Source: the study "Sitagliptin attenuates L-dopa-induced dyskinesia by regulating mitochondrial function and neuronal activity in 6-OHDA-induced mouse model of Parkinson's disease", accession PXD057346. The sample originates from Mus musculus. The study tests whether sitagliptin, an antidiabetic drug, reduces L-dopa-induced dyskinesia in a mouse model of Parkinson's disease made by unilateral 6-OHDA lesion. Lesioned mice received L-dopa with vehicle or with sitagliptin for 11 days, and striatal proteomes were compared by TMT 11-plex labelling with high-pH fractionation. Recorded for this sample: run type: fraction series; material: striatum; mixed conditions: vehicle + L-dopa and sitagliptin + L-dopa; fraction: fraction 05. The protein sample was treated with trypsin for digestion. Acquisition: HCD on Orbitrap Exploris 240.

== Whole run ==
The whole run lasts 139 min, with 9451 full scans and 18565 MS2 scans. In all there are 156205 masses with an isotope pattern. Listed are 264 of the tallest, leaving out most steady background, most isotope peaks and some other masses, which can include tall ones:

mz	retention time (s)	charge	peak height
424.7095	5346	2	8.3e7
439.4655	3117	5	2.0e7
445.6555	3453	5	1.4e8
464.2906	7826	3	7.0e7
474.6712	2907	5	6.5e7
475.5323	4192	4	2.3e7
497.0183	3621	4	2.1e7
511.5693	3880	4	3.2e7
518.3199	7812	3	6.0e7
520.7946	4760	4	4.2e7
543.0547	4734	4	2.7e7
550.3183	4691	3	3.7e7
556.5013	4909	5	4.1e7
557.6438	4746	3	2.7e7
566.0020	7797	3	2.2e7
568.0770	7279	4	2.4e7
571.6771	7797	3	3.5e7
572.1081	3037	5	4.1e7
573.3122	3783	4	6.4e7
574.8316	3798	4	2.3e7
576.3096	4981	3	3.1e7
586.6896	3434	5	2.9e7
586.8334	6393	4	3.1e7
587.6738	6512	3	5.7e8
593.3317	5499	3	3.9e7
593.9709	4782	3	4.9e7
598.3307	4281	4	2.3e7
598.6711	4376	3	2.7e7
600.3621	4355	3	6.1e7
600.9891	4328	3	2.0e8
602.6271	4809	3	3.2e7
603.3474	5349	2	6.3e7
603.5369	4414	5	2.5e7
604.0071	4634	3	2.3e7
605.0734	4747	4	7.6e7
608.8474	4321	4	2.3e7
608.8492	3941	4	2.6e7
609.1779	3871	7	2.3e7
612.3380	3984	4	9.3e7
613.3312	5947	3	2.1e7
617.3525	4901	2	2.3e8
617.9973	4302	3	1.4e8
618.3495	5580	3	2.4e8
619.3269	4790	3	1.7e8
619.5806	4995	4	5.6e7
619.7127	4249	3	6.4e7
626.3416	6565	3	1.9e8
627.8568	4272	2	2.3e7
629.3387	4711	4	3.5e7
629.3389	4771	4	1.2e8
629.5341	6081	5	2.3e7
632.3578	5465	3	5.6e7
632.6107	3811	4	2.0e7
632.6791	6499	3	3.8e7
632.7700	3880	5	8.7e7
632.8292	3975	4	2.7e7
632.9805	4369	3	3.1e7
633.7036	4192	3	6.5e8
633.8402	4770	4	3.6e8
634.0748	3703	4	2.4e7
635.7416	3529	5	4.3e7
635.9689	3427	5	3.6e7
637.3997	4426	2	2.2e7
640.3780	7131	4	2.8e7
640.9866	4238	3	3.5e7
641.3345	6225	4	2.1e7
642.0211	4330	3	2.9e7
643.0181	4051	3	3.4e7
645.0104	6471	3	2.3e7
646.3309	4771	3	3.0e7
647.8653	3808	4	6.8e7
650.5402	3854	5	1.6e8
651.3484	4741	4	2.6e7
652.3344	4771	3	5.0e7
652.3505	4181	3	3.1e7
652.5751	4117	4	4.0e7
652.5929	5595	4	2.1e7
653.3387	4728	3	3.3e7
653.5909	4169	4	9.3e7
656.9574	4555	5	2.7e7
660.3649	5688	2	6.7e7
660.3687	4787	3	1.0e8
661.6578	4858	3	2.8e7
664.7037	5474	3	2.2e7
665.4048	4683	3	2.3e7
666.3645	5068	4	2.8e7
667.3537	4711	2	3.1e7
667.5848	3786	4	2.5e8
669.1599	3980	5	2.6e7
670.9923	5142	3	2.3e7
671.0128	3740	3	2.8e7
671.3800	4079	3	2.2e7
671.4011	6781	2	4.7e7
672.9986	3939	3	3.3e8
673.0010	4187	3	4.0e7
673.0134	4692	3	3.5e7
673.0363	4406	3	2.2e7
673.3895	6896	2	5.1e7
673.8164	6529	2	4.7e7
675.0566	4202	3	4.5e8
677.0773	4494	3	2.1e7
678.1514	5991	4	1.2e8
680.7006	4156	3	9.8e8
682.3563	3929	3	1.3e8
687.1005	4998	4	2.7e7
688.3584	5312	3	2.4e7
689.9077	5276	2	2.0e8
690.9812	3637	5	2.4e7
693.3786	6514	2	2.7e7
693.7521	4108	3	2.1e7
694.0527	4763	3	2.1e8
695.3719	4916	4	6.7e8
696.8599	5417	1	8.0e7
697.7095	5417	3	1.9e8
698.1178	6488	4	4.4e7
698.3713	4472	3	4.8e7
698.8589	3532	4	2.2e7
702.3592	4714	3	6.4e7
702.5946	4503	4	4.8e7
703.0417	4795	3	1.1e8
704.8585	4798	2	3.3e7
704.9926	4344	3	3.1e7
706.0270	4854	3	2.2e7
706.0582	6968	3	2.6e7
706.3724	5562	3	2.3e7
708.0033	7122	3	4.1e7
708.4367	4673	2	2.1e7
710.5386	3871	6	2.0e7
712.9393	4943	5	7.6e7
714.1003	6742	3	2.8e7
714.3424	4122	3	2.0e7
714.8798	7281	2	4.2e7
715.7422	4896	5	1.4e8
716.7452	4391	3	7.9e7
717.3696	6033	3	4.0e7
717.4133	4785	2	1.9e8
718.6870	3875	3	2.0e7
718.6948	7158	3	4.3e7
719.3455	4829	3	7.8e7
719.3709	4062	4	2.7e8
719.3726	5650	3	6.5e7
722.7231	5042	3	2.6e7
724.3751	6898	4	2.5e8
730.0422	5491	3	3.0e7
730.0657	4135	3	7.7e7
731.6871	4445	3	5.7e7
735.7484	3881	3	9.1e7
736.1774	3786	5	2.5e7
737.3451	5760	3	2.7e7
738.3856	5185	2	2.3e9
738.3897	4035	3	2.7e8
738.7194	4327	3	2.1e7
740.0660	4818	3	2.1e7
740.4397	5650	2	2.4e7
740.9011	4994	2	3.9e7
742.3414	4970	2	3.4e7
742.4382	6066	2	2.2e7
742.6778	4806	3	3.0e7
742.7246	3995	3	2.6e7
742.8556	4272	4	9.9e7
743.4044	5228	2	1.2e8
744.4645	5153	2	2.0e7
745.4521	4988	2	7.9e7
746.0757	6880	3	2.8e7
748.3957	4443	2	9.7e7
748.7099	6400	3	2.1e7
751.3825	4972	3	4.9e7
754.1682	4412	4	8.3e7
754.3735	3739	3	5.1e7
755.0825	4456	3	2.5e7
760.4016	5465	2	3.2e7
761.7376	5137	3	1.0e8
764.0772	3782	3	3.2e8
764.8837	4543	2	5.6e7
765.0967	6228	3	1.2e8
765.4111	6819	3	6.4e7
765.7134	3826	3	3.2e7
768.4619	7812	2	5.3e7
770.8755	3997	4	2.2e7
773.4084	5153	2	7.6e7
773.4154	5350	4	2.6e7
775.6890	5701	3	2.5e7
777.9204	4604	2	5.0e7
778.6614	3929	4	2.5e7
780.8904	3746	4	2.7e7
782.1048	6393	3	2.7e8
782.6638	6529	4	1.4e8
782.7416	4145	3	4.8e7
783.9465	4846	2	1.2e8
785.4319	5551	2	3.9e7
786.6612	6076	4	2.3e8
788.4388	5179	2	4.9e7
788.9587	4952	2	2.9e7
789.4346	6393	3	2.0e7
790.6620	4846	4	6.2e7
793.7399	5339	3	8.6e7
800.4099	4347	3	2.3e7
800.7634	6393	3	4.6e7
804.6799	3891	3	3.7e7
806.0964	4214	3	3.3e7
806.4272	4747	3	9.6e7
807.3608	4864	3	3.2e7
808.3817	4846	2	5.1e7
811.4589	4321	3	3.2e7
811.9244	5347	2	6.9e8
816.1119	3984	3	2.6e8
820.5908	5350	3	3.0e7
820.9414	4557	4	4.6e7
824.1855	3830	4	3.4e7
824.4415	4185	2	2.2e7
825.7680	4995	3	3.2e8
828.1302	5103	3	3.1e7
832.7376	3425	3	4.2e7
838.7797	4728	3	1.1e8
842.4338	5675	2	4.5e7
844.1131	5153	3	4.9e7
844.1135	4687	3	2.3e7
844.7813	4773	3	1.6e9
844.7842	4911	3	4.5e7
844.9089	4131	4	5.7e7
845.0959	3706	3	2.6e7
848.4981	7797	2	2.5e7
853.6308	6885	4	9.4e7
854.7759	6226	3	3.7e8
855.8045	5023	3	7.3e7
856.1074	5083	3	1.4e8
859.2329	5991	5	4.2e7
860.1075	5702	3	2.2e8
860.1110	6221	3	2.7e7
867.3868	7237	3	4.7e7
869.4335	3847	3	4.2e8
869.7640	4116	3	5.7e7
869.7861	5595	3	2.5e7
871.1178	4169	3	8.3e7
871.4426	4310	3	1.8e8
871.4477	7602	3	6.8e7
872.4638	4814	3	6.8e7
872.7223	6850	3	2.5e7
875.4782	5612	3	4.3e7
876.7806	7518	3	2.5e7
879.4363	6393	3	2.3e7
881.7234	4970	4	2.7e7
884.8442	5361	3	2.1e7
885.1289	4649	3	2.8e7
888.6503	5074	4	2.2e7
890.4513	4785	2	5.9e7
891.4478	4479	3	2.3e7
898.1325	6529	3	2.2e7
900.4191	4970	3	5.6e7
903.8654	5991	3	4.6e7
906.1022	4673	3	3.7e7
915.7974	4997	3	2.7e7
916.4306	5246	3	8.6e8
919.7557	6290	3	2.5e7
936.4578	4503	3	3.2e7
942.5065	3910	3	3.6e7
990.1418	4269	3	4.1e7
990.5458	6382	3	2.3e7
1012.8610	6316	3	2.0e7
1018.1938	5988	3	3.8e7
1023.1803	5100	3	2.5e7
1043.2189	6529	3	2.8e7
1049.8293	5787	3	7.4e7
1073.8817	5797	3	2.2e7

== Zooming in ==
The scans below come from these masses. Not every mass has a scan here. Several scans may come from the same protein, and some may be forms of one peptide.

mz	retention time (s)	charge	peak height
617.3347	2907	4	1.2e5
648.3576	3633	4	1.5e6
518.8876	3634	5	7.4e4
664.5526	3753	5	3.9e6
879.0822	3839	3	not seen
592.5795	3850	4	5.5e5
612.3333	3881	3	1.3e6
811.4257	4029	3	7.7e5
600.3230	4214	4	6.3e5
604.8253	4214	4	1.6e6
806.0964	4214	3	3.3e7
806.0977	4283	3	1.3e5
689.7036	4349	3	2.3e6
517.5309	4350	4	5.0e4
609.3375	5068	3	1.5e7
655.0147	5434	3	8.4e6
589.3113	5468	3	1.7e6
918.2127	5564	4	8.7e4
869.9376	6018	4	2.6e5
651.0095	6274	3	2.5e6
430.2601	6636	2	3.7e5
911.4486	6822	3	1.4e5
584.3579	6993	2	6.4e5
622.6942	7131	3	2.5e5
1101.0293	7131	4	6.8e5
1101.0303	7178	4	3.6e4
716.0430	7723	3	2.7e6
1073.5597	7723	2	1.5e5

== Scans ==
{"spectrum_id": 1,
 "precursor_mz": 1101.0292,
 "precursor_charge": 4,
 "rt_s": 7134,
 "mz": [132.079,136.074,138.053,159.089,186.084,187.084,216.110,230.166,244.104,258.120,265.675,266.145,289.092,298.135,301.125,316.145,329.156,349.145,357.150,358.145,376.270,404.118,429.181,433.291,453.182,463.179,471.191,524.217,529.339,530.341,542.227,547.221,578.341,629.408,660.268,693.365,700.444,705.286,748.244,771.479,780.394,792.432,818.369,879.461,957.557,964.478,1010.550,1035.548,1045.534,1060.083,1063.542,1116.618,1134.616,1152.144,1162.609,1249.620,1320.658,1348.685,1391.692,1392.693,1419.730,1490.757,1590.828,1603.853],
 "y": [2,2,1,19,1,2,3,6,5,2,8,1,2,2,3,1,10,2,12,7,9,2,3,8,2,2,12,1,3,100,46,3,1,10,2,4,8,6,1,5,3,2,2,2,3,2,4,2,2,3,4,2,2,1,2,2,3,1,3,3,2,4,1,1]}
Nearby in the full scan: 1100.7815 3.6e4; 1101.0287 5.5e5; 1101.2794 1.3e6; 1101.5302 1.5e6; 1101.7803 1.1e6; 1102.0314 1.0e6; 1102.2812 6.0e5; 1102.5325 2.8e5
Matched peaks: {"y_3": 530.341, "b_5": 542.227, "imm W": 159.089, "b_4": 471.191, "b_3": 357.150, "y_4": 629.408, "a_3": 329.156, "y_1": 376.270, "y_5": 700.444, "y_2": 433.291, "y_3 2+": 265.675, "int GWN": 358.145, "b_6": 705.286, "cleaved tag": 230.166, "int GW": 244.104, "y_6": 771.479, "y_15 2+": 1010.550, "int GYK(+229.16)D": 693.365, "int WN": 301.125, "y_7": 957.557, "int GW-CO": 216.110, "int GWNA": 429.181, "y_16 2+": 1060.083, "int NAY": 349.145, "imm Y": 136.074, "int WA": 258.120, "b_4-H2O": 453.182, "int IDS-H2O": 298.135, "int C(+57.02)QD": 404.118, "int DSLM(+15.99)": 463.179, "b_7": 818.369, "y_17 2+": 1116.618, "int C(+57.02)Q": 289.092, "int IDS": 316.145, "int GYK(+229.16)": 578.341, "int NA": 186.084, "b_5-H2O": 524.217, "y_18 2+": 1152.144}
Candidate: (+42.01)-AGWNAYIDSLM(+15.99)ADGTC(+57.02)QDAAIVGYK(+229.16)DSPSVWAAVPGK(+229.16) (0.90)
Source protein: Profilin-1 (Pfn1, P62962)

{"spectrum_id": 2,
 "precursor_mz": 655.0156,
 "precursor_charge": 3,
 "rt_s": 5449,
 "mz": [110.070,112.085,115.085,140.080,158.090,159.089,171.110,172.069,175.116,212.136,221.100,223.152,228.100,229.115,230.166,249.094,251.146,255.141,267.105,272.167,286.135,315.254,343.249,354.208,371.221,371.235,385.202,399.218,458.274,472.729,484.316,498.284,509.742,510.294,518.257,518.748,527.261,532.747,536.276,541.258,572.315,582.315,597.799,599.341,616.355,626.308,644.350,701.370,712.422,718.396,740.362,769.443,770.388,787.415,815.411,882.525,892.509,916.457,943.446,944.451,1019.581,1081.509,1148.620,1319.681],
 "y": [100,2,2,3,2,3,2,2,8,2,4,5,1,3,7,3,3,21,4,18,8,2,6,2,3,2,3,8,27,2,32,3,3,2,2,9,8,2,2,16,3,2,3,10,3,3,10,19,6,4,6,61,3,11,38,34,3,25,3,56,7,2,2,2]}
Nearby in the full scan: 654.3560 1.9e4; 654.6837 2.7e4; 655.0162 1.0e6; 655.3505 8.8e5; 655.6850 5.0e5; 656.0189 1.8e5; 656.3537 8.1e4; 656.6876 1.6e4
Matched peaks: {"imm H": 110.070, "y_7": 769.443, "b_6": 944.451, "b_5": 815.411, "y_8": 882.525, "y_4": 484.316, "b_2": 458.274, "a_6": 916.457, "y_2-NH3": 255.141, "b_4": 701.370, "y_2": 272.167, "b_7 2+": 541.258, "a_5": 787.415, "b_3": 644.350, "y_5": 599.341, "int LGLD": 399.218, "int GLD": 286.135, "y_1": 175.116, "cleaved tag": 230.166, "y_9": 1019.581, "y_6": 712.422, "b_11 2+": 740.362, "b_1": 343.249, "int HL-CO": 223.152, "int EH": 267.105, "a_3": 616.355, "int HL": 251.146, "b_9 2+": 626.308, "int EH-H2O": 249.094, "imm W": 159.089, "b_8 2+": 597.799, "int LD": 229.115, "imm R-NH3": 112.085, "y_3": 371.235, "b_7-NH3 2+": 532.747, "b_7": 1081.509, "int LG": 171.110, "y_10": 1148.620, "y_5-NH3": 582.315, "a_1": 315.254, "y_9 2+": 510.294, "y_1-NH3": 158.090, "int GN": 172.069, "y_3-NH3": 354.208, "y_12": 1319.681}
Candidate: (+229.16)-LDWGNEHLGLDLVPR (0.99)
Source protein: Dedicator of cytokinesis protein 3 (Dock3, Q8CIQ7)

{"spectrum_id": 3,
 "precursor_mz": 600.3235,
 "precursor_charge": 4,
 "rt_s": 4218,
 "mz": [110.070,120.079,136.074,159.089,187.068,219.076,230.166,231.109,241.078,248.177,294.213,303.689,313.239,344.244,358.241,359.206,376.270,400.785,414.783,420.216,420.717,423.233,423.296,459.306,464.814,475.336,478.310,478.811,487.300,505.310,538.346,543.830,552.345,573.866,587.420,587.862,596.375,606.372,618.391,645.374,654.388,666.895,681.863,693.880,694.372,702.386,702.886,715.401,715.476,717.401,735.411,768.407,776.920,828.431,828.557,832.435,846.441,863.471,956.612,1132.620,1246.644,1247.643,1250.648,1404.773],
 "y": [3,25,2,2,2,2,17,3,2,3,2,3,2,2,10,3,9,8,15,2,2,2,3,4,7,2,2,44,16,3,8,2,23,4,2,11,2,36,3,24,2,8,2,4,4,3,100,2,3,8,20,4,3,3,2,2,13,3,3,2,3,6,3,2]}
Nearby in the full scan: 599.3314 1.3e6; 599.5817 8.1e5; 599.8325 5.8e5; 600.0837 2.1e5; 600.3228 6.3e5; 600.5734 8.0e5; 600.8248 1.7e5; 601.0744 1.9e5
Matched peaks: {"b_8 2+": 702.886, "b_4 2+": 478.811, "y_3": 606.372, "imm F": 120.079, "b_7 2+": 645.374, "b_5 2+": 552.345, "y_4": 735.411, "cleaved tag": 230.166, "b_3 2+": 414.783, "y_5-NH3": 846.441, "b_6 2+": 587.862, "b_2 2+": 358.241, "y_1": 376.270, "y_4-H2O": 717.401, "b_8-NH3 2+": 694.372, "y_2": 459.306, "b_9 2+": 768.407, "b_8-H2O 2+": 693.880, "b_2": 715.476, "y_5": 863.471, "y_4-H2O 2+": 359.206, "y_3 2+": 303.689, "b_4": 956.612, "int FT(-18.01)": 231.109, "b_3": 828.557, "b_1": 587.420, "y_5-H2O 2+": 423.233, "b_1 2+": 294.213, "b_5-NH3 2+": 543.830, "b_10 2+": 832.435, "b_8": 1404.773, "int AD": 187.068}
Candidate: (+229.16)-K(+229.16)QIQFADDMQEFT(-18.01)K(+229.16) (0.90)
Source protein: S-adenosylhomocysteine hydrolase-like protein 1 (Ahcyl1, Q80SW1)

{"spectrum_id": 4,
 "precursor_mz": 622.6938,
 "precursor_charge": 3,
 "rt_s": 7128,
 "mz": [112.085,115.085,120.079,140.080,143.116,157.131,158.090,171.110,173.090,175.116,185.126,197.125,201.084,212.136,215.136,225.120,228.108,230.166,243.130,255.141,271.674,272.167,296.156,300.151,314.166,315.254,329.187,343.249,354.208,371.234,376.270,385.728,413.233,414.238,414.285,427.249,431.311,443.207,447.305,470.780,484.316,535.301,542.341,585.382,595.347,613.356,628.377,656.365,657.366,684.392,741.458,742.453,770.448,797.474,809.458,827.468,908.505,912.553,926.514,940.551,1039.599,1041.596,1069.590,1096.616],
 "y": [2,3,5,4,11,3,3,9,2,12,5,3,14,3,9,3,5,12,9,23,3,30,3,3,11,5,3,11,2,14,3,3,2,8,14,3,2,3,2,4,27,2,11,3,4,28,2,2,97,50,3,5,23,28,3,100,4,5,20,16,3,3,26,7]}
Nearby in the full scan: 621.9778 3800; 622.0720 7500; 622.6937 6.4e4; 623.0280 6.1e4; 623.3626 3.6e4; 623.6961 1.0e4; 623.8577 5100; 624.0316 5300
Matched peaks: {"b_6": 827.468, "b_4": 657.366, "y_6": 684.392, "y_2": 272.167, "y_7": 797.474, "y_5": 613.356, "y_4": 484.316, "b_8": 1069.590, "y_2-NH3": 255.141, "b_5": 770.448, "y_8": 926.514, "b_7": 940.551, "b_2": 414.285, "int AE": 201.084, "y_3": 371.234, "cleaved tag": 230.166, "y_1": 175.116, "int ELA": 314.166, "b_1": 343.249, "b_3": 542.341, "int LG-CO": 143.116, "int LE": 243.130, "int LG": 171.110, "int LE-CO": 215.136, "y_10": 1096.616, "a_1": 315.254, "a_5": 742.453, "int LA": 185.126, "a_7": 912.553, "y_5-H2O": 595.347, "y_8-H2O": 908.505, "int GLE": 300.151, "int LA-CO": 157.131, "a_8": 1041.596, "y_1-NH3": 158.090, "int VP": 197.125, "int LELA": 427.249, "y_9": 1039.599, "b_6-H2O": 809.458, "int ELAE": 443.207, "int LE-H2O": 225.120, "int ELA-H2O": 296.156, "int AE-CO": 173.090, "y_3-NH3": 354.208, "int LGLE": 413.233, "imm R-NH3": 112.085}
Candidate: (+229.16)-IAQDLGLELAELVPR (0.99)
Source protein: Protocadherin alpha-9 (Pcdha9, Q91Y11)

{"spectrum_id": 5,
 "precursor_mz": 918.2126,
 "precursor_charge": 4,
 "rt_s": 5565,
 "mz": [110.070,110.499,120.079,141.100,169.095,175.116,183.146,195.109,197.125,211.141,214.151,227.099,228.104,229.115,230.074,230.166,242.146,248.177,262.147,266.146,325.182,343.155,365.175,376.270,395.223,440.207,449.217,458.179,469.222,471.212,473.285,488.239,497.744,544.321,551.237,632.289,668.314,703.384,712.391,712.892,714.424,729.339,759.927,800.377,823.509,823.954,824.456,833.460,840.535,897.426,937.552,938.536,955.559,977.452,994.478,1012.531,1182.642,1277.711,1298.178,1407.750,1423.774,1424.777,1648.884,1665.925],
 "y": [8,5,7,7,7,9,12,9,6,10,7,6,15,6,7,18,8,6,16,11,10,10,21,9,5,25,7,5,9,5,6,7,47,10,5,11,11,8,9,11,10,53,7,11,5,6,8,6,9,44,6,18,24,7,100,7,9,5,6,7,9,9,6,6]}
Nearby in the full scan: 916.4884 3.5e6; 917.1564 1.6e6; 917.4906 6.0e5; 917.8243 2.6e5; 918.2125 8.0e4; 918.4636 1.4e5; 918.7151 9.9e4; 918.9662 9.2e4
Matched peaks: {"y_10": 994.478, "y_7": 729.339, "y_10 2+": 497.744, "y_9": 897.426, "int PLND": 440.207, "b_7": 955.559, "y_7 2+": 365.175, "b_7-NH3": 938.536, "cleaved tag": 230.166, "y_2": 262.147, "int PL-CO": 183.146, "y_6": 632.289, "int PLNDLD": 668.314, "b_11 2+ 13C": 712.892, "y_8": 800.377, "int PPA": 266.146, "int PLN": 325.182, "int AK(+229.16)D": 544.321, "int LND": 343.155, "int PL": 211.141, "b_11 13C": 1424.777, "y_1": 175.116, "int PP": 195.109, "b_11 2+": 712.391, "b_6": 840.535, "b_11": 1423.774, "int PLEE": 469.222, "b_13-H2O 2+ 13C": 824.456, "b_11-H2O 2+": 703.384, "b_2": 242.146, "int PA-CO": 141.100, "int PA": 169.095, "y_4": 488.239, "int ND": 230.074, "y_10-NH3": 977.452, "y_9 2+": 449.217, "b_12-H2O 2+": 759.927, "a_2": 214.151, "b_7-H2O": 937.552, "int K(+229.16)D": 473.285, "int PE": 227.099, "b_13-H2O 2+": 823.954, "int DL": 229.115, "y_4-NH3": 471.212, "b_10-NH3": 1277.711, "b_6-NH3": 823.509, "b_4-NH3": 395.223, "int NDLD": 458.179}
Candidate: QLGLAK(+229.16)DPLEEIQPLNDLDESQPPAPGSPESR (0.90)
Source protein: Microtubule-associated serine/threonine-protein kinase 3 (Mast3, Q3U214)

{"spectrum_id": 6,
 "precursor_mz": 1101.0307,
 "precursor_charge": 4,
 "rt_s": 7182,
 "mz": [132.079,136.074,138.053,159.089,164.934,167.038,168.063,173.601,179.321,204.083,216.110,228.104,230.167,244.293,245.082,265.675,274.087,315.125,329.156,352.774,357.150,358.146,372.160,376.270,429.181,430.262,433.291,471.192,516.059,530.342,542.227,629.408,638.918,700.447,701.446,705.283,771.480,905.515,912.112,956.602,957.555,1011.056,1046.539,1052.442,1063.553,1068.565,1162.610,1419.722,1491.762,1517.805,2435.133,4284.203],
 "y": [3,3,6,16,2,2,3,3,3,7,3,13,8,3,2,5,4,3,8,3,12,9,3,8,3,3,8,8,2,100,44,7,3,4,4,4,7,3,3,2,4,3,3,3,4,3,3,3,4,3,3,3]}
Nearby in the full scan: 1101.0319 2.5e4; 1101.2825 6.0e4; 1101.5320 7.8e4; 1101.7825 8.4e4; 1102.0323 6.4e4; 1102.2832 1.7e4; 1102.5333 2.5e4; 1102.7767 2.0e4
The same precursor as scan 1. The peaks in common include that scan's y_1, y_2, y_3, y_3 2+, y_4, y_5, y_6 and y_7.
Matched peaks: {"y_3": 530.342, "b_5": 542.227, "imm W": 159.089, "b_3": 357.150, "int GWN": 358.146, "y_1": 376.270, "y_2": 433.291, "a_3": 329.156, "b_4": 471.192, "cleaved tag": 230.167, "y_4": 629.408, "y_6": 771.480, "y_3 2+": 265.675, "y_5": 700.447, "y_7": 957.555, "b_6": 705.283, "int QDA": 315.125, "imm Y": 136.074, "int WNA": 372.160, "int GWNA": 429.181}
Candidate: (+42.01)-AGWNAYIDSLM(+15.99)ADGTC(+57.02)QDAAIVGYK(+229.16)DSPSVWAAVPGK(+229.16) (0.90)
Source protein: Profilin-1 (Pfn1, P62962)

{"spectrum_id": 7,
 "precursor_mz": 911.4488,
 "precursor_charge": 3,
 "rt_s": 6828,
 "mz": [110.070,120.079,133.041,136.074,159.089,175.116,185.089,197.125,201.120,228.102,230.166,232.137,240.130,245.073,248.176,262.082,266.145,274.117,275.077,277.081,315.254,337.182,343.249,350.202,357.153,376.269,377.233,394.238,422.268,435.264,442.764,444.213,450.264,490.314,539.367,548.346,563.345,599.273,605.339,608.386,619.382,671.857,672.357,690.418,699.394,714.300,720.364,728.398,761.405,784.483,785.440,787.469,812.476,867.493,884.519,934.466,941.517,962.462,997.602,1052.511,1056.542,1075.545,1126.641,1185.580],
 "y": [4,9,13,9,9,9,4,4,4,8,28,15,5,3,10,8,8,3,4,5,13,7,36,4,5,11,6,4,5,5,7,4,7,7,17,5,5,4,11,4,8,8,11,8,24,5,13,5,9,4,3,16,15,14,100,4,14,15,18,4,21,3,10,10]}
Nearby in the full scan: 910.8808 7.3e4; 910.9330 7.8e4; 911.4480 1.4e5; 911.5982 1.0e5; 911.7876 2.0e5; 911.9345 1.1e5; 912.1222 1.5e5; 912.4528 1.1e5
Matched peaks: {"y_8": 884.519, "b_1": 343.249, "cleaved tag": 230.166, "b_4": 699.394, "b_7": 1056.542, "y_9": 997.602, "b_3": 539.367, "y_7": 787.469, "b_5": 812.476, "b_6": 941.517, "y_8-NH3": 867.493, "a_1": 315.254, "imm C(cam)": 133.041, "y_10": 1126.641, "b_8": 1185.580, "imm F": 120.079, "y_1": 175.116, "int NM(+15.99)": 262.082, "y_5": 619.382, "int PPA": 266.145, "y_6": 690.418, "y_8 2+": 442.764, "int PPAA": 337.182, "int PPAAL": 450.264, "int PVC(+57.02)IED": 714.300, "int PVC(+57.02)": 357.153, "int PPAALL": 563.345, "y_3": 435.264, "int M(+15.99)E": 277.081, "y_4": 548.346, "int PAA": 240.130, "int PV": 197.125, "a_5": 784.483, "int C(+57.02)N": 275.077, "int PVC(+57.02)IE": 599.273, "y_7 2+": 394.238, "int ED": 245.073, "int C(+57.02)I": 274.117}
Candidate: (+229.16)-IPVC(+57.02)IEDEC(+57.02)NM(+15.99)ELPPAALLFR (0.99)
Source protein: Constitutive coactivator of PPAR-gamma-like protein 2 (Fam120c, Q8C3F2)

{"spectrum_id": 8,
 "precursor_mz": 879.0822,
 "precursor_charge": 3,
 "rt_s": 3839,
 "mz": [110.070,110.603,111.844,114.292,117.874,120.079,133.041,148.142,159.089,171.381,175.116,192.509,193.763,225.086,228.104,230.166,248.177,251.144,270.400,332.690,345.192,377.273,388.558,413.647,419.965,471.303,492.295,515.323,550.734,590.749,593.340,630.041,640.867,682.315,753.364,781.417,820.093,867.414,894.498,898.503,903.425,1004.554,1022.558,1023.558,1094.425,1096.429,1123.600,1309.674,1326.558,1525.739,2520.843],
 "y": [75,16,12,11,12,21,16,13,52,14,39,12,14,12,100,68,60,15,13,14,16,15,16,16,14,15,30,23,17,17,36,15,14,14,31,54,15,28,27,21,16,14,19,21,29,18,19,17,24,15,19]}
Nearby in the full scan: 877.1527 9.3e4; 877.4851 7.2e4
Matched peaks: {"imm H": 110.070, "cleaved tag": 230.166, "y_6": 781.417, "imm W": 159.089, "y_1": 175.116, "b_3": 593.340, "b_4": 753.364, "b_2": 492.295, "b_5": 867.414, "y_7": 894.498, "b_9": 1326.558, "y_4": 515.323, "y_8 13C": 1023.558, "y_8": 1022.558, "y_9": 1123.600, "y_10": 1309.674, "imm C(cam)": 133.041, "y_12": 1525.739, "y_8-H2O": 1004.554}
Candidate: (+229.16)-VYTC(+57.02)NNESEWTQIHENIIR (0.99)
Source protein: Dedicator of cytokinesis protein 3 (Dock3, Q8CIQ7)

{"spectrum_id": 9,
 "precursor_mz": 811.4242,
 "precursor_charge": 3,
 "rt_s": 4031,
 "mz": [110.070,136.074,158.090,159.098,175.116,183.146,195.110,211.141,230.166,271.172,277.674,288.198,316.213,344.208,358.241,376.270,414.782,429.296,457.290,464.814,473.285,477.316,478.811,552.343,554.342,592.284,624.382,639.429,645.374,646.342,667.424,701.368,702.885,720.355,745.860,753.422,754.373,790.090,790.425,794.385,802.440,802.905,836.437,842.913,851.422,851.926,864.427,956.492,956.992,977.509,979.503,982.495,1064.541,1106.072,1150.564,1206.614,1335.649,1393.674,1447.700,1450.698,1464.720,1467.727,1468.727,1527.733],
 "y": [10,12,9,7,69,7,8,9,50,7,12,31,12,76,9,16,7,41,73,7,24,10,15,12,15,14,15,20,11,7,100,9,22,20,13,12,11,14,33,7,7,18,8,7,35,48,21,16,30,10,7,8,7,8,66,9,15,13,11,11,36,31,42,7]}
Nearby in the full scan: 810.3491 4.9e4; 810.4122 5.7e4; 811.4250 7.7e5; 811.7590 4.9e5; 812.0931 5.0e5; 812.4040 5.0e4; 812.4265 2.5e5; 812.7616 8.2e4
Relative to scan 3, the neutral mass is about 33.99 Da heavier. Recurring here: that scan's b_2 2+, b_3 2+, b_4 2+, b_5 2+, b_7 2+, b_8 2+ and y_1.
Matched peaks: {"cleaved tag": 230.166, "b_8 2+": 702.885, "y_1": 376.270, "y_3": 624.382, "b_4 2+": 478.811, "y_4": 753.422, "b_5 2+": 552.343, "b_7 2+": 645.374, "y_2": 477.316, "b_2 2+": 358.241, "b_3 2+": 414.782}
Candidate: (+229.16)-K(+229.16)QIQFADDM(+15.99)QEFTK(+229.16) (0.90)
Source protein: S-adenosylhomocysteine hydrolase-like protein 1 (Ahcyl1, Q80SW1)

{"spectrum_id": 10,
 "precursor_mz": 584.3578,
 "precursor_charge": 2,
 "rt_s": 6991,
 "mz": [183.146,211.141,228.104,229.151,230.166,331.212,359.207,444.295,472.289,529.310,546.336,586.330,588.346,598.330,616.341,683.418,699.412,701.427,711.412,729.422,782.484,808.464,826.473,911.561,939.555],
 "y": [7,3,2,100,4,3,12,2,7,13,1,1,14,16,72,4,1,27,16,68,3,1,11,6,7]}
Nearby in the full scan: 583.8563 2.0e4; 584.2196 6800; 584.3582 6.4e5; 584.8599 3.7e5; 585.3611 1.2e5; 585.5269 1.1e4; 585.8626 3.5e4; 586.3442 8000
Matched peaks: {"y_2": 229.151, "b_4": 616.341, "b_5": 729.422, "a_5": 701.427, "b_5-H2O": 711.412, "b_4-H2O": 598.330, "a_4": 588.346, "b_3": 529.310, "b_1": 359.207, "b_6": 826.473, "b_2": 472.289, "b_7": 939.555, "a_7": 911.561, "cleaved tag": 230.166, "a_1": 331.212, "y_2-H2O": 211.141, "a_2": 444.295, "b_6-H2O": 808.464}
Candidate: (+229.16)-ELGSLPLPL (0.99)
Source protein: Syntaxin-12 (Stx12, Q9ER00)

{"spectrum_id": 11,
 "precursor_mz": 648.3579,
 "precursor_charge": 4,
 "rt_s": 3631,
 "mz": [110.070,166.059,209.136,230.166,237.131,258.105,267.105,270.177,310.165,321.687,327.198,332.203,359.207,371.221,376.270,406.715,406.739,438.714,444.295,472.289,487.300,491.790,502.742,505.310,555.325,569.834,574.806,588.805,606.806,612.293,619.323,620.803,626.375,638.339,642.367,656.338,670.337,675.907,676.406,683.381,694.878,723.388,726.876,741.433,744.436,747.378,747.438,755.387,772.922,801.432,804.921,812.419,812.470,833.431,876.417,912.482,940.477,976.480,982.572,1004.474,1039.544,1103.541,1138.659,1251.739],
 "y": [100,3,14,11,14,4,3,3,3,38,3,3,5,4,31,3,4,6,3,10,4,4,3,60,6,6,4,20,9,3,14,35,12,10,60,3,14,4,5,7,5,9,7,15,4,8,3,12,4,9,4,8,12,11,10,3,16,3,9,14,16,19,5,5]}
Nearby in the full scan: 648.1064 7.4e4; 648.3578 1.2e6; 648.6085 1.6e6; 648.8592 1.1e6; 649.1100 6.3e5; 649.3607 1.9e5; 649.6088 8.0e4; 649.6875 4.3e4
Matched peaks: {"imm H": 110.070, "y_2": 505.310, "y_3": 642.367, "y_3 2+": 321.687, "b_8 2+": 620.803, "y_1": 376.270, "b_7": 1103.541, "b_6-CH4SO": 940.477, "b_7-CH4SO": 1039.544, "y_4": 741.433, "b_6": 1004.474, "int VH": 237.131, "b_3": 619.323, "b_9 2+": 670.337, "int VH-CO": 209.136, "b_11 2+": 755.387, "y_5": 812.470, "y_10 2+": 626.375, "cleaved tag": 230.166, "b_13 2+": 833.431, "b_5": 876.417, "b_2": 472.289, "y_7": 982.572, "b_4": 747.378, "b_5-CH4SO": 812.419, "b_10 2+": 726.876, "b_4-CH4SO": 683.381, "b_3-CH4SO": 555.325, "y_9 2+": 569.834, "y_11 2+ 13C": 676.406, "b_1": 359.207, "y_9": 1138.659, "y_10": 1251.739, "b_12 2+": 804.921, "y_11 2+": 675.907, "y_2-H2O": 487.300, "y_5 2+": 406.739, "y_4 2+": 371.221, "y_12 2+": 744.436, "y_7 2+": 491.790, "int QE": 258.105, "int VLG": 270.177, "int HE": 267.105, "a_2": 444.295, "a_6": 976.480, "b_8-NH3 2+": 612.293, "int LGVG": 327.198}
Candidate: (+229.16)-ELM(+15.99)QEQVHVLGVGLAVHEK(+229.16) (0.99)
Source protein: Dedicator of cytokinesis protein 3 (Dock3, Q8CIQ7)

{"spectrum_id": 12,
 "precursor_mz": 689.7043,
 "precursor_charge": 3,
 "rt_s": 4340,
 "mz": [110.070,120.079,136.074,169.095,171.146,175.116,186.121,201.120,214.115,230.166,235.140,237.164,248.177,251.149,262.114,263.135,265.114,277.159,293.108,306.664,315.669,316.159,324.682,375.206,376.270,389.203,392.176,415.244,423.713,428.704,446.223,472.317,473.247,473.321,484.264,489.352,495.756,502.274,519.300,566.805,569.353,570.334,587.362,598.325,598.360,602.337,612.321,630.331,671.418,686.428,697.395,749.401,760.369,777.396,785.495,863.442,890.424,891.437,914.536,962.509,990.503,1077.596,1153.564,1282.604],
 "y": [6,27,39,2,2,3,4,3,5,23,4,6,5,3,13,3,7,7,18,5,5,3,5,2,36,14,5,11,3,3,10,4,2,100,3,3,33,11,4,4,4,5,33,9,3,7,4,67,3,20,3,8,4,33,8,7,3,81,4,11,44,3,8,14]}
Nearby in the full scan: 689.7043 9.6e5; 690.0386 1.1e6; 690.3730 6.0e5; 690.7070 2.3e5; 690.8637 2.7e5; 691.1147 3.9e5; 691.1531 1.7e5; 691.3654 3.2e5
Matched peaks: {"y_2": 473.321, "b_6": 891.437, "b_4": 630.331, "b_7": 990.503, "imm Y": 136.074, "y_1": 376.270, "b_5": 777.396, "y_3": 587.362, "imm F": 120.079, "cleaved tag": 230.166, "y_4": 686.428, "int YE": 293.108, "b_9": 1282.604, "int FN": 262.114, "a_7": 962.509, "b_3": 502.274, "b_2": 415.244, "a_5": 749.401, "y_5": 785.495, "b_8": 1153.564, "a_6": 863.442, "int YE-CO": 265.114, "a_4": 602.337, "y_2 2+": 237.164, "int NV": 214.115, "y_3-NH3": 570.334, "int VYE": 392.176, "int NV-CO": 186.121, "y_6": 914.536, "y_3-H2O": 569.353, "b_4-H2O": 612.321, "b_5-NH3": 760.369, "int VY-CO": 235.140, "int VY": 263.135, "y_7": 1077.596, "b_3-H2O": 484.264}
Candidate: (+229.16)-GQSQFNVYEVVNPK(+229.16) (0.99)
Source protein: Copine-8 (Cpne8, Q9DC53)

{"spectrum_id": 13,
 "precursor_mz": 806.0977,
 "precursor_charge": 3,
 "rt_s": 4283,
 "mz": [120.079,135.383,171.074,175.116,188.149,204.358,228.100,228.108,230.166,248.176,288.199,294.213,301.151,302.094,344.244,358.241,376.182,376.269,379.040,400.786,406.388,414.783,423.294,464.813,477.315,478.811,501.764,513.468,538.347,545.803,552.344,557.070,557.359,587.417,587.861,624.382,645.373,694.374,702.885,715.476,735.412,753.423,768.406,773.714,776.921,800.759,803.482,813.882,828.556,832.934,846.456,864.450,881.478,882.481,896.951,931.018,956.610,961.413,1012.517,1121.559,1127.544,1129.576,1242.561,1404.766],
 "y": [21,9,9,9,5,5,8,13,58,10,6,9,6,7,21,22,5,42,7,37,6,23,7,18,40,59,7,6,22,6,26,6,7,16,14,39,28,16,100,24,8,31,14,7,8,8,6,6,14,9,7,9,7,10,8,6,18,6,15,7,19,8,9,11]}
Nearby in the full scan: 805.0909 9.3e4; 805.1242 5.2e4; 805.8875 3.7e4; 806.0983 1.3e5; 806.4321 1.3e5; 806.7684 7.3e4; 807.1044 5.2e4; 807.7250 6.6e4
Compared with scan 9, this peptide measures about 15.98 Da lighter. Shared peaks include that scan's b_4 2+, b_5 2+, b_7 2+, b_8 2+, y_1, y_2, y_3 and y_4.
Matched peaks: {"b_8 2+": 702.885, "b_4 2+": 478.811, "cleaved tag": 230.166, "y_1": 376.269, "y_2": 477.315, "y_3": 624.382, "y_4": 753.423, "b_7 2+": 645.373, "b_5 2+": 552.344, "b_2": 715.476, "b_3 2+": 414.783, "b_2 2+": 358.241, "imm F": 120.079, "y_7": 1127.544, "b_4": 956.610, "b_1": 587.417, "b_8-NH3 2+": 694.374, "y_6": 1012.517, "b_3": 828.556, "b_6 2+": 587.861, "b_9 2+": 768.406, "b_8": 1404.766, "y_5-NH3": 864.450, "b_1 2+": 294.213, "y_8": 1242.561, "b_11 2+": 896.951, "y_4-H2O": 735.412, "y_5": 881.478, "int ADD": 302.094}
Candidate: (+229.16)-K(+229.16)QIQFADDMQEFTK(+229.16) (0.99)
Source protein: S-adenosylhomocysteine hydrolase-like protein 1 (Ahcyl1, Q80SW1)

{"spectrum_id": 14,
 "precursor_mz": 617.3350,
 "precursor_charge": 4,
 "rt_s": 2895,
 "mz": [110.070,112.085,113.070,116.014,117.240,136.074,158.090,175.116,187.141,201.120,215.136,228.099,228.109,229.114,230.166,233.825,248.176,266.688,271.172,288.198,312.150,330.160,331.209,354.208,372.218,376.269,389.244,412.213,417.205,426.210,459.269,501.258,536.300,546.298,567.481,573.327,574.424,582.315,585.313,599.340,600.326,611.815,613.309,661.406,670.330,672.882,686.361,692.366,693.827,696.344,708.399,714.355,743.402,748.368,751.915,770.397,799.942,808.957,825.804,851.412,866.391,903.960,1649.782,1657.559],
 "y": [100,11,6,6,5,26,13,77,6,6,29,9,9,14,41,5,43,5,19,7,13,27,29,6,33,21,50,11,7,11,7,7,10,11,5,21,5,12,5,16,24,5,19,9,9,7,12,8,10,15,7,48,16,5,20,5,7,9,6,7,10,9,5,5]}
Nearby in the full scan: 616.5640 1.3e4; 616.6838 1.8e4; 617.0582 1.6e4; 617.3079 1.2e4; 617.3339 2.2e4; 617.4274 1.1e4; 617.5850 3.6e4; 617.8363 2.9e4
Matched peaks: {"imm H": 110.070, "b_4": 714.355, "cleaved tag": 230.166, "y_3 2+": 331.209, "imm Y": 136.074, "y_1": 376.269, "y_11 2+": 751.915, "b_3": 613.309, "y_11-NH3 2+": 743.402, "b_4-H2O": 696.344, "a_4": 686.361, "b_5 2+": 426.210, "imm R-NH3": 112.085, "y_3": 661.406, "y_10 2+": 708.399, "y_12-NH3 2+": 799.942, "b_5": 851.412, "y_9 2+": 672.882, "b_5-H2O 2+": 417.205, "y_2 2+": 266.688, "a_3": 585.313}
Candidate: (+229.16)-YGYTHLSAGELLRDERK(+229.16) (0.99)
Source protein: UMP-CMP kinase (Cmpk1, Q9DBP5)

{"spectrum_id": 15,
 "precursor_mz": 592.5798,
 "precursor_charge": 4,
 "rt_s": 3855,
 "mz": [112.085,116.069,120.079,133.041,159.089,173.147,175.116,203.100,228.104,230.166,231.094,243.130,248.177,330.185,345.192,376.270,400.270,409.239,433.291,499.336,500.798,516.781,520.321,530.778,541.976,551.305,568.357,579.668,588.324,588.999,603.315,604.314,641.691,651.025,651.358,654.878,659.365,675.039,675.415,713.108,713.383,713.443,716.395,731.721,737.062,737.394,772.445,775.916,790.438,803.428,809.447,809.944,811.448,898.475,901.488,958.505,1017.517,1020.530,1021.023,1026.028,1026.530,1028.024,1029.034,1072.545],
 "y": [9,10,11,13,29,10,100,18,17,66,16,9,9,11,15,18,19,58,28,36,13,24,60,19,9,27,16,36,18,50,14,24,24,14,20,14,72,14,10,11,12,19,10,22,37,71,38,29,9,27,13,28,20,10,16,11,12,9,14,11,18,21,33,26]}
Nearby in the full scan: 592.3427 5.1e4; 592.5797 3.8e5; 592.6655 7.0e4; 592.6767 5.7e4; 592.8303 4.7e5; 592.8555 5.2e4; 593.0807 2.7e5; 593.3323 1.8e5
Matched peaks: {"y_1": 175.116, "cleaved tag": 230.166, "b_3 2+": 409.239, "b_9 3+": 588.999, "y_10 2+": 775.916, "imm W": 159.089, "b_8 3+": 551.305, "y_6": 803.428, "b_6 2+": 604.314, "b_10 3+ 13C": 651.358, "b_5 2+": 530.778, "prec-NH3 4+": 588.324, "b_1": 345.192, "y_12 3+": 675.039, "b_10 3+": 651.025, "y_4": 603.315, "imm F": 120.079, "y_5": 716.395, "imm R-NH3": 112.085}
Candidate: (+229.16)-DK(+229.16)DNEFK(+229.16)SLWIER (0.99)
Source protein: Dedicator of cytokinesis protein 3 (Dock3, Q8CIQ7)

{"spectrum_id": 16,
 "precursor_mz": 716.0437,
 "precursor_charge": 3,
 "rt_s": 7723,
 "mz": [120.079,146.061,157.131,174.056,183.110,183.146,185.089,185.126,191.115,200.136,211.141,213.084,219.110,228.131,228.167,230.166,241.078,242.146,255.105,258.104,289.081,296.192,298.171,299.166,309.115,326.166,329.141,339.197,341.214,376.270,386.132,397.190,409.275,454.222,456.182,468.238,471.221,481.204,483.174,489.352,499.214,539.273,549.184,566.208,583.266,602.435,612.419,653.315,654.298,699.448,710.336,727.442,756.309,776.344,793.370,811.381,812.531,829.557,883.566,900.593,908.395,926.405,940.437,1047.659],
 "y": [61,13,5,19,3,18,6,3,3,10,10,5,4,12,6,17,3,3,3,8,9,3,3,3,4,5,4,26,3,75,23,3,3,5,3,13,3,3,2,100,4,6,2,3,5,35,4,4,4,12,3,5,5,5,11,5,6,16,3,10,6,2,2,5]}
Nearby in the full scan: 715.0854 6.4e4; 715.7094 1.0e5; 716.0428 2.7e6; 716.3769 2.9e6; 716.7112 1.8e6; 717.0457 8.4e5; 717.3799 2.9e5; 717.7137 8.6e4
Matched peaks: {"y_2": 489.352, "y_1": 376.270, "imm F": 120.079, "y_3": 602.435, "int PLQ": 339.197, "b_3": 386.132, "b_1": 174.056, "int PL-CO": 183.146, "cleaved tag": 230.166, "y_5": 829.557, "a_1": 146.061, "int PLQE": 468.238, "y_4-NH3": 699.448, "int LN": 228.131, "y_6": 900.593, "int LN-CO": 200.136, "int PL": 211.141, "b_2": 289.081, "int QE": 258.104, "int DP-CO": 185.089, "y_5-NH3": 812.531, "int PLQEA": 539.273, "int DPLQ": 454.222, "int DPL": 326.166, "y_7": 1047.659, "int DP": 213.084, "b_6": 756.309, "int AL-CO": 157.131, "int FA": 219.110, "int QEA": 329.141, "b_4": 499.214, "int PLQEAN": 653.315, "y_6-NH3": 883.566, "int LQ": 242.146, "int FA-CO": 191.115, "int ALN": 299.166, "int AL": 185.126, "b_4-H2O": 481.204, "a_4": 471.221, "int LNL": 341.214}
Candidate: (+42.01)-MDPLQEANGTFALNLLK(+229.16) (0.99)
Source protein: Serpin B6 (Serpinb6, Q60854)

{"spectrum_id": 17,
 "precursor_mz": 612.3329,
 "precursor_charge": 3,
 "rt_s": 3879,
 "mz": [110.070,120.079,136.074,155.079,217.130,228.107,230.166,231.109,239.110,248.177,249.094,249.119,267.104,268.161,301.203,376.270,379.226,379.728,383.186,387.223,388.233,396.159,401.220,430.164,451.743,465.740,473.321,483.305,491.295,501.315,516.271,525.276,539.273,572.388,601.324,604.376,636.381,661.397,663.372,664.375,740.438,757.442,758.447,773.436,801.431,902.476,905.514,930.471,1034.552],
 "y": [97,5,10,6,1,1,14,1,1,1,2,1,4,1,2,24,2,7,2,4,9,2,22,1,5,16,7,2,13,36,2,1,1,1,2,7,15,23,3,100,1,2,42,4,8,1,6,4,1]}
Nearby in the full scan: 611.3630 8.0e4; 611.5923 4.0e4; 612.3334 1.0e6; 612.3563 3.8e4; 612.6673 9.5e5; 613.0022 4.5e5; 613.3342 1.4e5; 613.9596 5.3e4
Matched peaks: {"b_4": 664.375, "imm H": 110.070, "y_5": 758.447, "b_3": 501.315, "y_1": 376.270, "y_4": 661.397, "b_5 2+": 401.220, "b_6 2+": 465.740, "a_4": 636.381, "cleaved tag": 230.166, "y_2": 491.295, "imm Y": 136.074, "b_2": 388.233, "b_5": 801.431, "a_3": 473.321, "y_3": 604.376, "y_5 2+": 379.728, "y_6": 905.514, "int PG": 155.079, "imm F": 120.079, "b_6": 930.471, "a_5": 773.436, "int HE": 267.104, "b_1": 301.203, "int PGLD": 383.186, "int HE-H2O": 249.094, "b_3-H2O": 483.305, "b_7 2+": 539.273, "a_6": 902.476, "int PGL": 268.161, "int HE-CO": 239.110, "y_5-H2O": 740.438, "y_7": 1034.552, "int YHE": 430.164}
Candidate: (+229.16)-ASLYHEFPGLDK(+229.16) (0.99)
Source protein: Dedicator of cytokinesis protein 3 (Dock3, Q8CIQ7)

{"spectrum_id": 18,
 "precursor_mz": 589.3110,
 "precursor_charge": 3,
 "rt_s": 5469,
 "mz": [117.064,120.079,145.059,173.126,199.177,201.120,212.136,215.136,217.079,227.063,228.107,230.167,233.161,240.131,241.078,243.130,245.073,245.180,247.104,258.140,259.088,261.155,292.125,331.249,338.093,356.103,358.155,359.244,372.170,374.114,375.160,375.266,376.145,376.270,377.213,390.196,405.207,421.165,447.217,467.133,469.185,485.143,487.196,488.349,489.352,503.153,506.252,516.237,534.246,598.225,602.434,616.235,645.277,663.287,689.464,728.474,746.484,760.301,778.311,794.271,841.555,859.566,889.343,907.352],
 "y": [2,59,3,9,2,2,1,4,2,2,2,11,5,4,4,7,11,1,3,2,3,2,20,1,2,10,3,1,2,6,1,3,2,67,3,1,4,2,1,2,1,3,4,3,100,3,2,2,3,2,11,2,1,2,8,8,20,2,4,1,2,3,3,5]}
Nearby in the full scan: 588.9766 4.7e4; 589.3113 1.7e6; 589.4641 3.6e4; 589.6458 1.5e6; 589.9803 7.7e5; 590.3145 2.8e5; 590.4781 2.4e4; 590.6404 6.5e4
Matched peaks: {"y_2": 489.352, "y_1": 376.270, "imm F": 120.079, "b_3": 292.125, "y_5": 746.484, "int ED": 245.073, "y_3": 602.434, "cleaved tag": 230.167, "int EED-H2O": 356.103, "int SI-CO": 173.126, "y_5-H2O": 728.474, "y_4": 689.464, "int IE": 243.130, "int EED": 374.114, "b_8": 907.352, "int FI-CO": 233.161, "int LGS-H2O": 240.131, "b_4": 405.207, "int EE-H2O": 241.078, "int IE-CO": 215.136, "int IEED": 487.196, "b_7": 778.311, "b_5": 534.246, "b_2": 145.059, "a_4": 377.213, "int EEDE": 503.153, "int EE": 259.088, "b_8-H2O": 889.343, "int DEL": 358.155, "y_6": 859.566, "b_7-H2O": 760.301, "a_2": 117.064, "a_5": 506.252, "int ED-H2O": 227.063, "y_6-H2O": 841.555, "int LGS": 258.140, "int ED-CO": 217.079, "int SI": 201.120, "b_6": 663.287, "int FI": 261.155, "int IEE": 372.170, "b_5-H2O": 516.237, "int FIE": 390.196, "int GFIE": 447.217, "y_2 2+": 245.180, "b_6-H2O": 645.277, "y_1-NH3": 359.244}
Candidate: SGFIEEDELGSILK(+229.16) (0.99)
Source protein: Parvalbumin alpha (Pvalb, P32848)

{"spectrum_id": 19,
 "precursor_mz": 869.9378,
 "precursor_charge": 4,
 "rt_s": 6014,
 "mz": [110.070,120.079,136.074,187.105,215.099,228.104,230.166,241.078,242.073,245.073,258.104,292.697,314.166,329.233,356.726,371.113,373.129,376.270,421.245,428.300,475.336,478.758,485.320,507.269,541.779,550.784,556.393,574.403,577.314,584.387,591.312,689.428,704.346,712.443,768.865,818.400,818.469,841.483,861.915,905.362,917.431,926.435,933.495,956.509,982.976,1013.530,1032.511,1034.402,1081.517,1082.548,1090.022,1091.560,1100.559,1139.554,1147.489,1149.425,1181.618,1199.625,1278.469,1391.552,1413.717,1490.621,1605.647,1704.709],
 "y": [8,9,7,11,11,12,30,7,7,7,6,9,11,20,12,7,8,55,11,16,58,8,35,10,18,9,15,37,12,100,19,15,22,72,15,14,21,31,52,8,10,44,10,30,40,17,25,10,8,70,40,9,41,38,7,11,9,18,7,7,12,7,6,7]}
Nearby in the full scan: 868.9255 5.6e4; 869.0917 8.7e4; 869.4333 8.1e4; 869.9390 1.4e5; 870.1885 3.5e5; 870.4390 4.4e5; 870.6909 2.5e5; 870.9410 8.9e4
Matched peaks: {"b_4": 584.387, "b_5": 712.443, "b_9-H2O": 1082.548, "y_2": 475.336, "y_1": 376.270, "y_13 2+": 861.915, "y_14 2+": 926.435, "b_9": 1100.559, "y_15 2+": 982.976, "y_17 2+": 1090.022, "y_18 2+": 1139.554, "y_3": 574.403, "b_3": 485.320, "b_6": 841.483, "b_7": 956.509, "cleaved tag": 230.166, "y_16 2+": 1032.511, "y_10 2+": 704.346, "y_5": 818.469, "b_1": 329.233, "b_10": 1199.625, "b_8": 1013.530, "b_2": 428.300, "y_3-H2O": 556.393, "y_4": 689.428, "y_11 2+": 768.865, "y_12 2+": 818.400, "b_12": 1413.717, "int VVD": 314.166, "int SV": 187.105, "int VD": 215.099, "y_14-H2O 2+": 917.431, "y_6": 933.495, "b_10-H2O": 1181.618, "y_8": 1091.560, "y_17-NH3 2+": 1081.517, "int QED": 373.129, "int ED": 245.073, "int QE": 258.104}
Candidate: (+229.16)-VVGVQEDGSVVDVLESVEC(+57.02)RSADEDVVK(+229.16) (0.99)
Source protein: Transmembrane protein 132B (Tmem132b, F7BAB2)

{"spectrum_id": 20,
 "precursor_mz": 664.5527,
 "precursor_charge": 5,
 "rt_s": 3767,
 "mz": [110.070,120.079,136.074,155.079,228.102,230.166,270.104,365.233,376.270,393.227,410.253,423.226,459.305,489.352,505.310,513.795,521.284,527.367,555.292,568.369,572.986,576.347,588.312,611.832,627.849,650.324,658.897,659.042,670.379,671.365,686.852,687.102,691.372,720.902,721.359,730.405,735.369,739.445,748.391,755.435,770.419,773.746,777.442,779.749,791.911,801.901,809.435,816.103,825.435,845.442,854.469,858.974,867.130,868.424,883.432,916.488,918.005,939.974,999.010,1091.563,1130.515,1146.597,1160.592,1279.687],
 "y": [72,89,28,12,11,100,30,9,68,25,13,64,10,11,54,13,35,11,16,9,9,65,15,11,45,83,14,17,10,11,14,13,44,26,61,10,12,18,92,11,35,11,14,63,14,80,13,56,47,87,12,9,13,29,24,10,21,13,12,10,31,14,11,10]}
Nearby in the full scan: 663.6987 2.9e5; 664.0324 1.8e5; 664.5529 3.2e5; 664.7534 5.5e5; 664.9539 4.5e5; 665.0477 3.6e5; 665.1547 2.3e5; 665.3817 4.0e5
Matched peaks: {"cleaved tag": 230.166, "y_5": 748.391, "imm F": 120.079, "y_6": 845.442, "b_3": 650.324, "b_9 2+": 801.901, "imm H": 110.070, "y_1": 376.270, "y_3": 576.347, "y_6 2+": 423.226, "b_13 3+": 779.749, "b_4": 721.359, "y_2": 505.310, "b_14 3+": 825.435, "y_4": 691.372, "b_2": 521.284, "b_7": 1130.515, "int PGD": 270.104, "b_5": 868.424, "imm Y": 136.074, "y_9 2+": 720.902, "b_1": 393.227, "b_10 2+": 883.432, "int DK(+229.16)D": 588.312, "y_10 2+": 777.442, "b_11 2+": 939.974, "int PG": 155.079, "y_12 2+": 916.488, "y_13 3+": 730.405, "y_8 2+": 670.379, "int TK(+229.16)": 459.305, "y_11 3+": 572.986, "a_1": 365.233, "y_11 2+": 858.974}
Candidate: (+229.16)-YQEAFFDK(+229.16)DYITK(+229.16)HPGDAEK(+229.16) (0.99)
Source protein: Dedicator of cytokinesis protein 3 (Dock3, Q8CIQ7)

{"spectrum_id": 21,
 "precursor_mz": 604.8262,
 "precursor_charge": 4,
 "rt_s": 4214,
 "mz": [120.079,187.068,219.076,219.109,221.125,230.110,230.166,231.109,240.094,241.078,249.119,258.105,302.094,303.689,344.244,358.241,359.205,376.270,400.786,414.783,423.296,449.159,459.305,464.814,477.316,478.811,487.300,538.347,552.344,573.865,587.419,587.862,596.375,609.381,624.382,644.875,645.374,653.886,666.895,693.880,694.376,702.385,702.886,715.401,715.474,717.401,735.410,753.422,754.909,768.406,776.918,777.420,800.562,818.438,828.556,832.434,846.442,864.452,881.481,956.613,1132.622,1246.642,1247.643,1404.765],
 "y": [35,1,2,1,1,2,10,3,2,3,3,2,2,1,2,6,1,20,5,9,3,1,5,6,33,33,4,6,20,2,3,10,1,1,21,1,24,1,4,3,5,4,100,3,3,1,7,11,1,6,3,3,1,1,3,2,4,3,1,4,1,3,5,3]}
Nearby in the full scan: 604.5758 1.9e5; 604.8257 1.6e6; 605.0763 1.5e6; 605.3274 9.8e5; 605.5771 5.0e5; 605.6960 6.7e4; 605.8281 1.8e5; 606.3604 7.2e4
The same neutral mass as scan 13, in a different charge state. The peaks in common include scan 13's b_8, b_8 2+, b_9 2+, y_1, y_2, y_3, y_4 and y_5.
Matched peaks: {"b_8 2+": 702.886, "imm F": 120.079, "y_2": 477.316, "b_4 2+": 478.811, "b_7 2+": 645.374, "y_3": 624.382, "y_1": 376.270, "b_5 2+": 552.344, "y_4": 753.422, "cleaved tag": 230.166, "b_6 2+": 587.862, "b_3 2+": 414.783, "y_4-H2O": 735.410, "b_2 2+": 358.241, "b_9 2+": 768.406, "b_8-NH3 2+": 694.376, "y_2-H2O": 459.305, "b_4": 956.613, "b_3": 828.556, "b_2": 715.474, "b_8-H2O 2+": 693.880, "y_5-NH3": 864.452, "int FT": 249.119, "int FT-H2O": 231.109, "b_8": 1404.765, "b_1": 587.419, "b_10 2+": 832.434, "int QE": 258.105, "int ADD": 302.094, "int QE-H2O": 240.094, "int QE-CO": 230.110, "y_3-H2O 2+": 303.689, "int FT-CO": 221.125, "int FA": 219.109, "int FADD": 449.159, "y_5": 881.481, "a_3": 800.562, "int AD": 187.068}
Candidate: (+229.16)-K(+229.16)QIQFADDMQEFTK(+229.16) (0.99)
Source protein: S-adenosylhomocysteine hydrolase-like protein 1 (Ahcyl1, Q80SW1)

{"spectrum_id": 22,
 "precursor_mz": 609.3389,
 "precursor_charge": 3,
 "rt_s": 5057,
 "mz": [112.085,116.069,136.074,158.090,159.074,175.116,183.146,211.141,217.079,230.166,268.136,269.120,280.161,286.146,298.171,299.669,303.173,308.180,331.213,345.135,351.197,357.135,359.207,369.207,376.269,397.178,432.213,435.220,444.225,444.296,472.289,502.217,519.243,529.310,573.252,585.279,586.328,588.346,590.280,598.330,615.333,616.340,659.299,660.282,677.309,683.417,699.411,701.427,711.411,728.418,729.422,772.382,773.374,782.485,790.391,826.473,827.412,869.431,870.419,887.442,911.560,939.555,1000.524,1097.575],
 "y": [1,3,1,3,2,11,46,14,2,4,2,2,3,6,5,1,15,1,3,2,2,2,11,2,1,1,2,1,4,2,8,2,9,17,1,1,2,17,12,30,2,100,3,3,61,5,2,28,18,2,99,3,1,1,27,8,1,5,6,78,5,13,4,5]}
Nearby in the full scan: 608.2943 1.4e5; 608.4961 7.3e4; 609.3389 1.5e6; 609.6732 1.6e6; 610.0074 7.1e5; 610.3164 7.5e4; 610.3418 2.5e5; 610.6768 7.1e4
Compared with scan 10, this peptide measures about 658.29 Da heavier. Recurring here: scan 10's b_1, b_2, b_3, b_4, b_5, b_6 and b_7. Shifted by that mass: scan 10's y_2 to 887.442 (y_8 here).
Matched peaks: {"b_4": 616.340, "b_5": 729.422, "y_8": 887.442, "y_6": 677.309, "int LP-CO": 183.146, "b_4-H2O": 598.330, "a_5": 701.427, "y_7": 790.391, "b_5-H2O": 711.411, "a_4": 588.346, "b_3": 529.310, "y_2": 303.173, "int LP": 211.141, "b_7": 939.555, "y_5": 590.280, "y_1": 175.116, "b_1": 359.207, "y_4": 519.243, "b_2": 472.289, "b_6": 826.473, "y_2-NH3": 286.146, "y_8-NH3": 870.419, "int SLP": 298.171, "a_7": 911.560, "y_10": 1097.575, "y_8-H2O": 869.431, "y_9": 1000.524, "cleaved tag": 230.166, "y_8 2+": 444.225, "int SLP-H2O": 280.161, "y_6-H2O": 659.299, "y_1-NH3": 158.090, "y_6-NH3": 660.282, "y_7-H2O": 772.382, "a_1": 331.213, "y_3": 432.213, "y_4-NH3": 502.217, "int PLSA": 369.207, "int SE": 217.079, "a_2": 444.296, "int SA": 159.074, "int SEQ": 345.135, "y_8-H2O 2+": 435.220, "y_5-NH3": 573.252, "int PLSASE": 585.279, "imm R-NH3": 112.085}
Candidate: (+229.16)-ELGSLPLPLSASEQR (0.99)
Source protein: Syntaxin-12 (Stx12, Q9ER00)

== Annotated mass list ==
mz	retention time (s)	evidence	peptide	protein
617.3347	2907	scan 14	(+229.16)-YGYTHLSAGELLRDERK(+229.16)	Cmpk1
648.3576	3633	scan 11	(+229.16)-ELM(+15.99)QEQVHVLGVGLAVHEK(+229.16)	Dock3
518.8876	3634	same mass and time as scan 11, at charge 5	(+229.16)-ELM(+15.99)QEQVHVLGVGLAVHEK(+229.16)	Dock3
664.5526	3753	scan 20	(+229.16)-YQEAFFDK(+229.16)DYITK(+229.16)HPGDAEK(+229.16)	Dock3
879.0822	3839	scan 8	(+229.16)-VYTC(+57.02)NNESEWTQIHENIIR	Dock3
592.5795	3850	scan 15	(+229.16)-DK(+229.16)DNEFK(+229.16)SLWIER	Dock3
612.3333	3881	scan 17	(+229.16)-ASLYHEFPGLDK(+229.16)	Dock3
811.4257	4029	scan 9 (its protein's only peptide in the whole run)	(+229.16)-K(+229.16)QIQFADDM(+15.99)QEFTK(+229.16)	Ahcyl1 (rests on one peptide)
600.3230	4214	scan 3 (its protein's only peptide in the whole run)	(+229.16)-K(+229.16)QIQFADDMQEFT(-18.01)K(+229.16)	Ahcyl1 (rests on one peptide)
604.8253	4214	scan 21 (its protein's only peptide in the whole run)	(+229.16)-K(+229.16)QIQFADDMQEFTK(+229.16)	Ahcyl1 (rests on one peptide)
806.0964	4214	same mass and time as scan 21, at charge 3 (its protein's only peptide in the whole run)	(+229.16)-K(+229.16)QIQFADDMQEFTK(+229.16)	Ahcyl1 (rests on one peptide)
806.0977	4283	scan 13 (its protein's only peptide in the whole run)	(+229.16)-K(+229.16)QIQFADDMQEFTK(+229.16)	Ahcyl1 (rests on one peptide)
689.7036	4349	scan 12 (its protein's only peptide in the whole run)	(+229.16)-GQSQFNVYEVVNPK(+229.16)	Cpne8 (rests on one peptide)
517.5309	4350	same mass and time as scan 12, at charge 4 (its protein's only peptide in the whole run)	(+229.16)-GQSQFNVYEVVNPK(+229.16)	Cpne8 (rests on one peptide)
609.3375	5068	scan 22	(+229.16)-ELGSLPLPLSASEQR	Stx12
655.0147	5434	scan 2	(+229.16)-LDWGNEHLGLDLVPR	Dock3
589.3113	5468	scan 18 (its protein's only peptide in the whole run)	SGFIEEDELGSILK(+229.16)	Pvalb (rests on one peptide)
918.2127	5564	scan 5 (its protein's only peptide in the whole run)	QLGLAK(+229.16)DPLEEIQPLNDLDESQPPAPGSPESR	Mast3 (rests on one peptide)
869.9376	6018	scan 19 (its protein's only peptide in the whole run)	(+229.16)-VVGVQEDGSVVDVLESVEC(+57.02)RSADEDVVK(+229.16)	Tmem132b (rests on one peptide)
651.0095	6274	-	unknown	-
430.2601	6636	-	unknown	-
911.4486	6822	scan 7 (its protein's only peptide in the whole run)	(+229.16)-IPVC(+57.02)IEDEC(+57.02)NM(+15.99)ELPPAALLFR	Fam120c (rests on one peptide)
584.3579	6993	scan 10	(+229.16)-ELGSLPLPL	Stx12
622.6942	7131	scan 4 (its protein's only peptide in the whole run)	(+229.16)-IAQDLGLELAELVPR	Pcdha9 (rests on one peptide)
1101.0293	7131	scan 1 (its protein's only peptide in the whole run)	(+42.01)-AGWNAYIDSLM(+15.99)ADGTC(+57.02)QDAAIVGYK(+229.16)DSPSVWAAVPGK(+229.16)	Pfn1 (rests on one peptide)
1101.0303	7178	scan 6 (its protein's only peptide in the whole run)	(+42.01)-AGWNAYIDSLM(+15.99)ADGTC(+57.02)QDAAIVGYK(+229.16)DSPSVWAAVPGK(+229.16)	Pfn1 (rests on one peptide)
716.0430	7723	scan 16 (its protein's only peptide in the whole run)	(+42.01)-MDPLQEANGTFALNLLK(+229.16)	Serpinb6 (rests on one peptide)
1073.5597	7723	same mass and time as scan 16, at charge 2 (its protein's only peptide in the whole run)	(+42.01)-MDPLQEANGTFALNLLK(+229.16)	Serpinb6 (rests on one peptide)

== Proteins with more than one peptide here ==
- Scans 2, 8, 11, 15, 17 and 20: 6 peptides of Dedicator of cytokinesis protein 3 (Dock3, Q8CIQ7). These scans cover residues 150-164, 344-362, 1463-1475, 1556-1575, 1581-1599 and 1621-1632 of its 2027 residues.
- Scans 10 and 22: 2 peptides of Syntaxin-12 (Stx12, Q9ER00). These scans cover residues 83-97 of its 274 residues.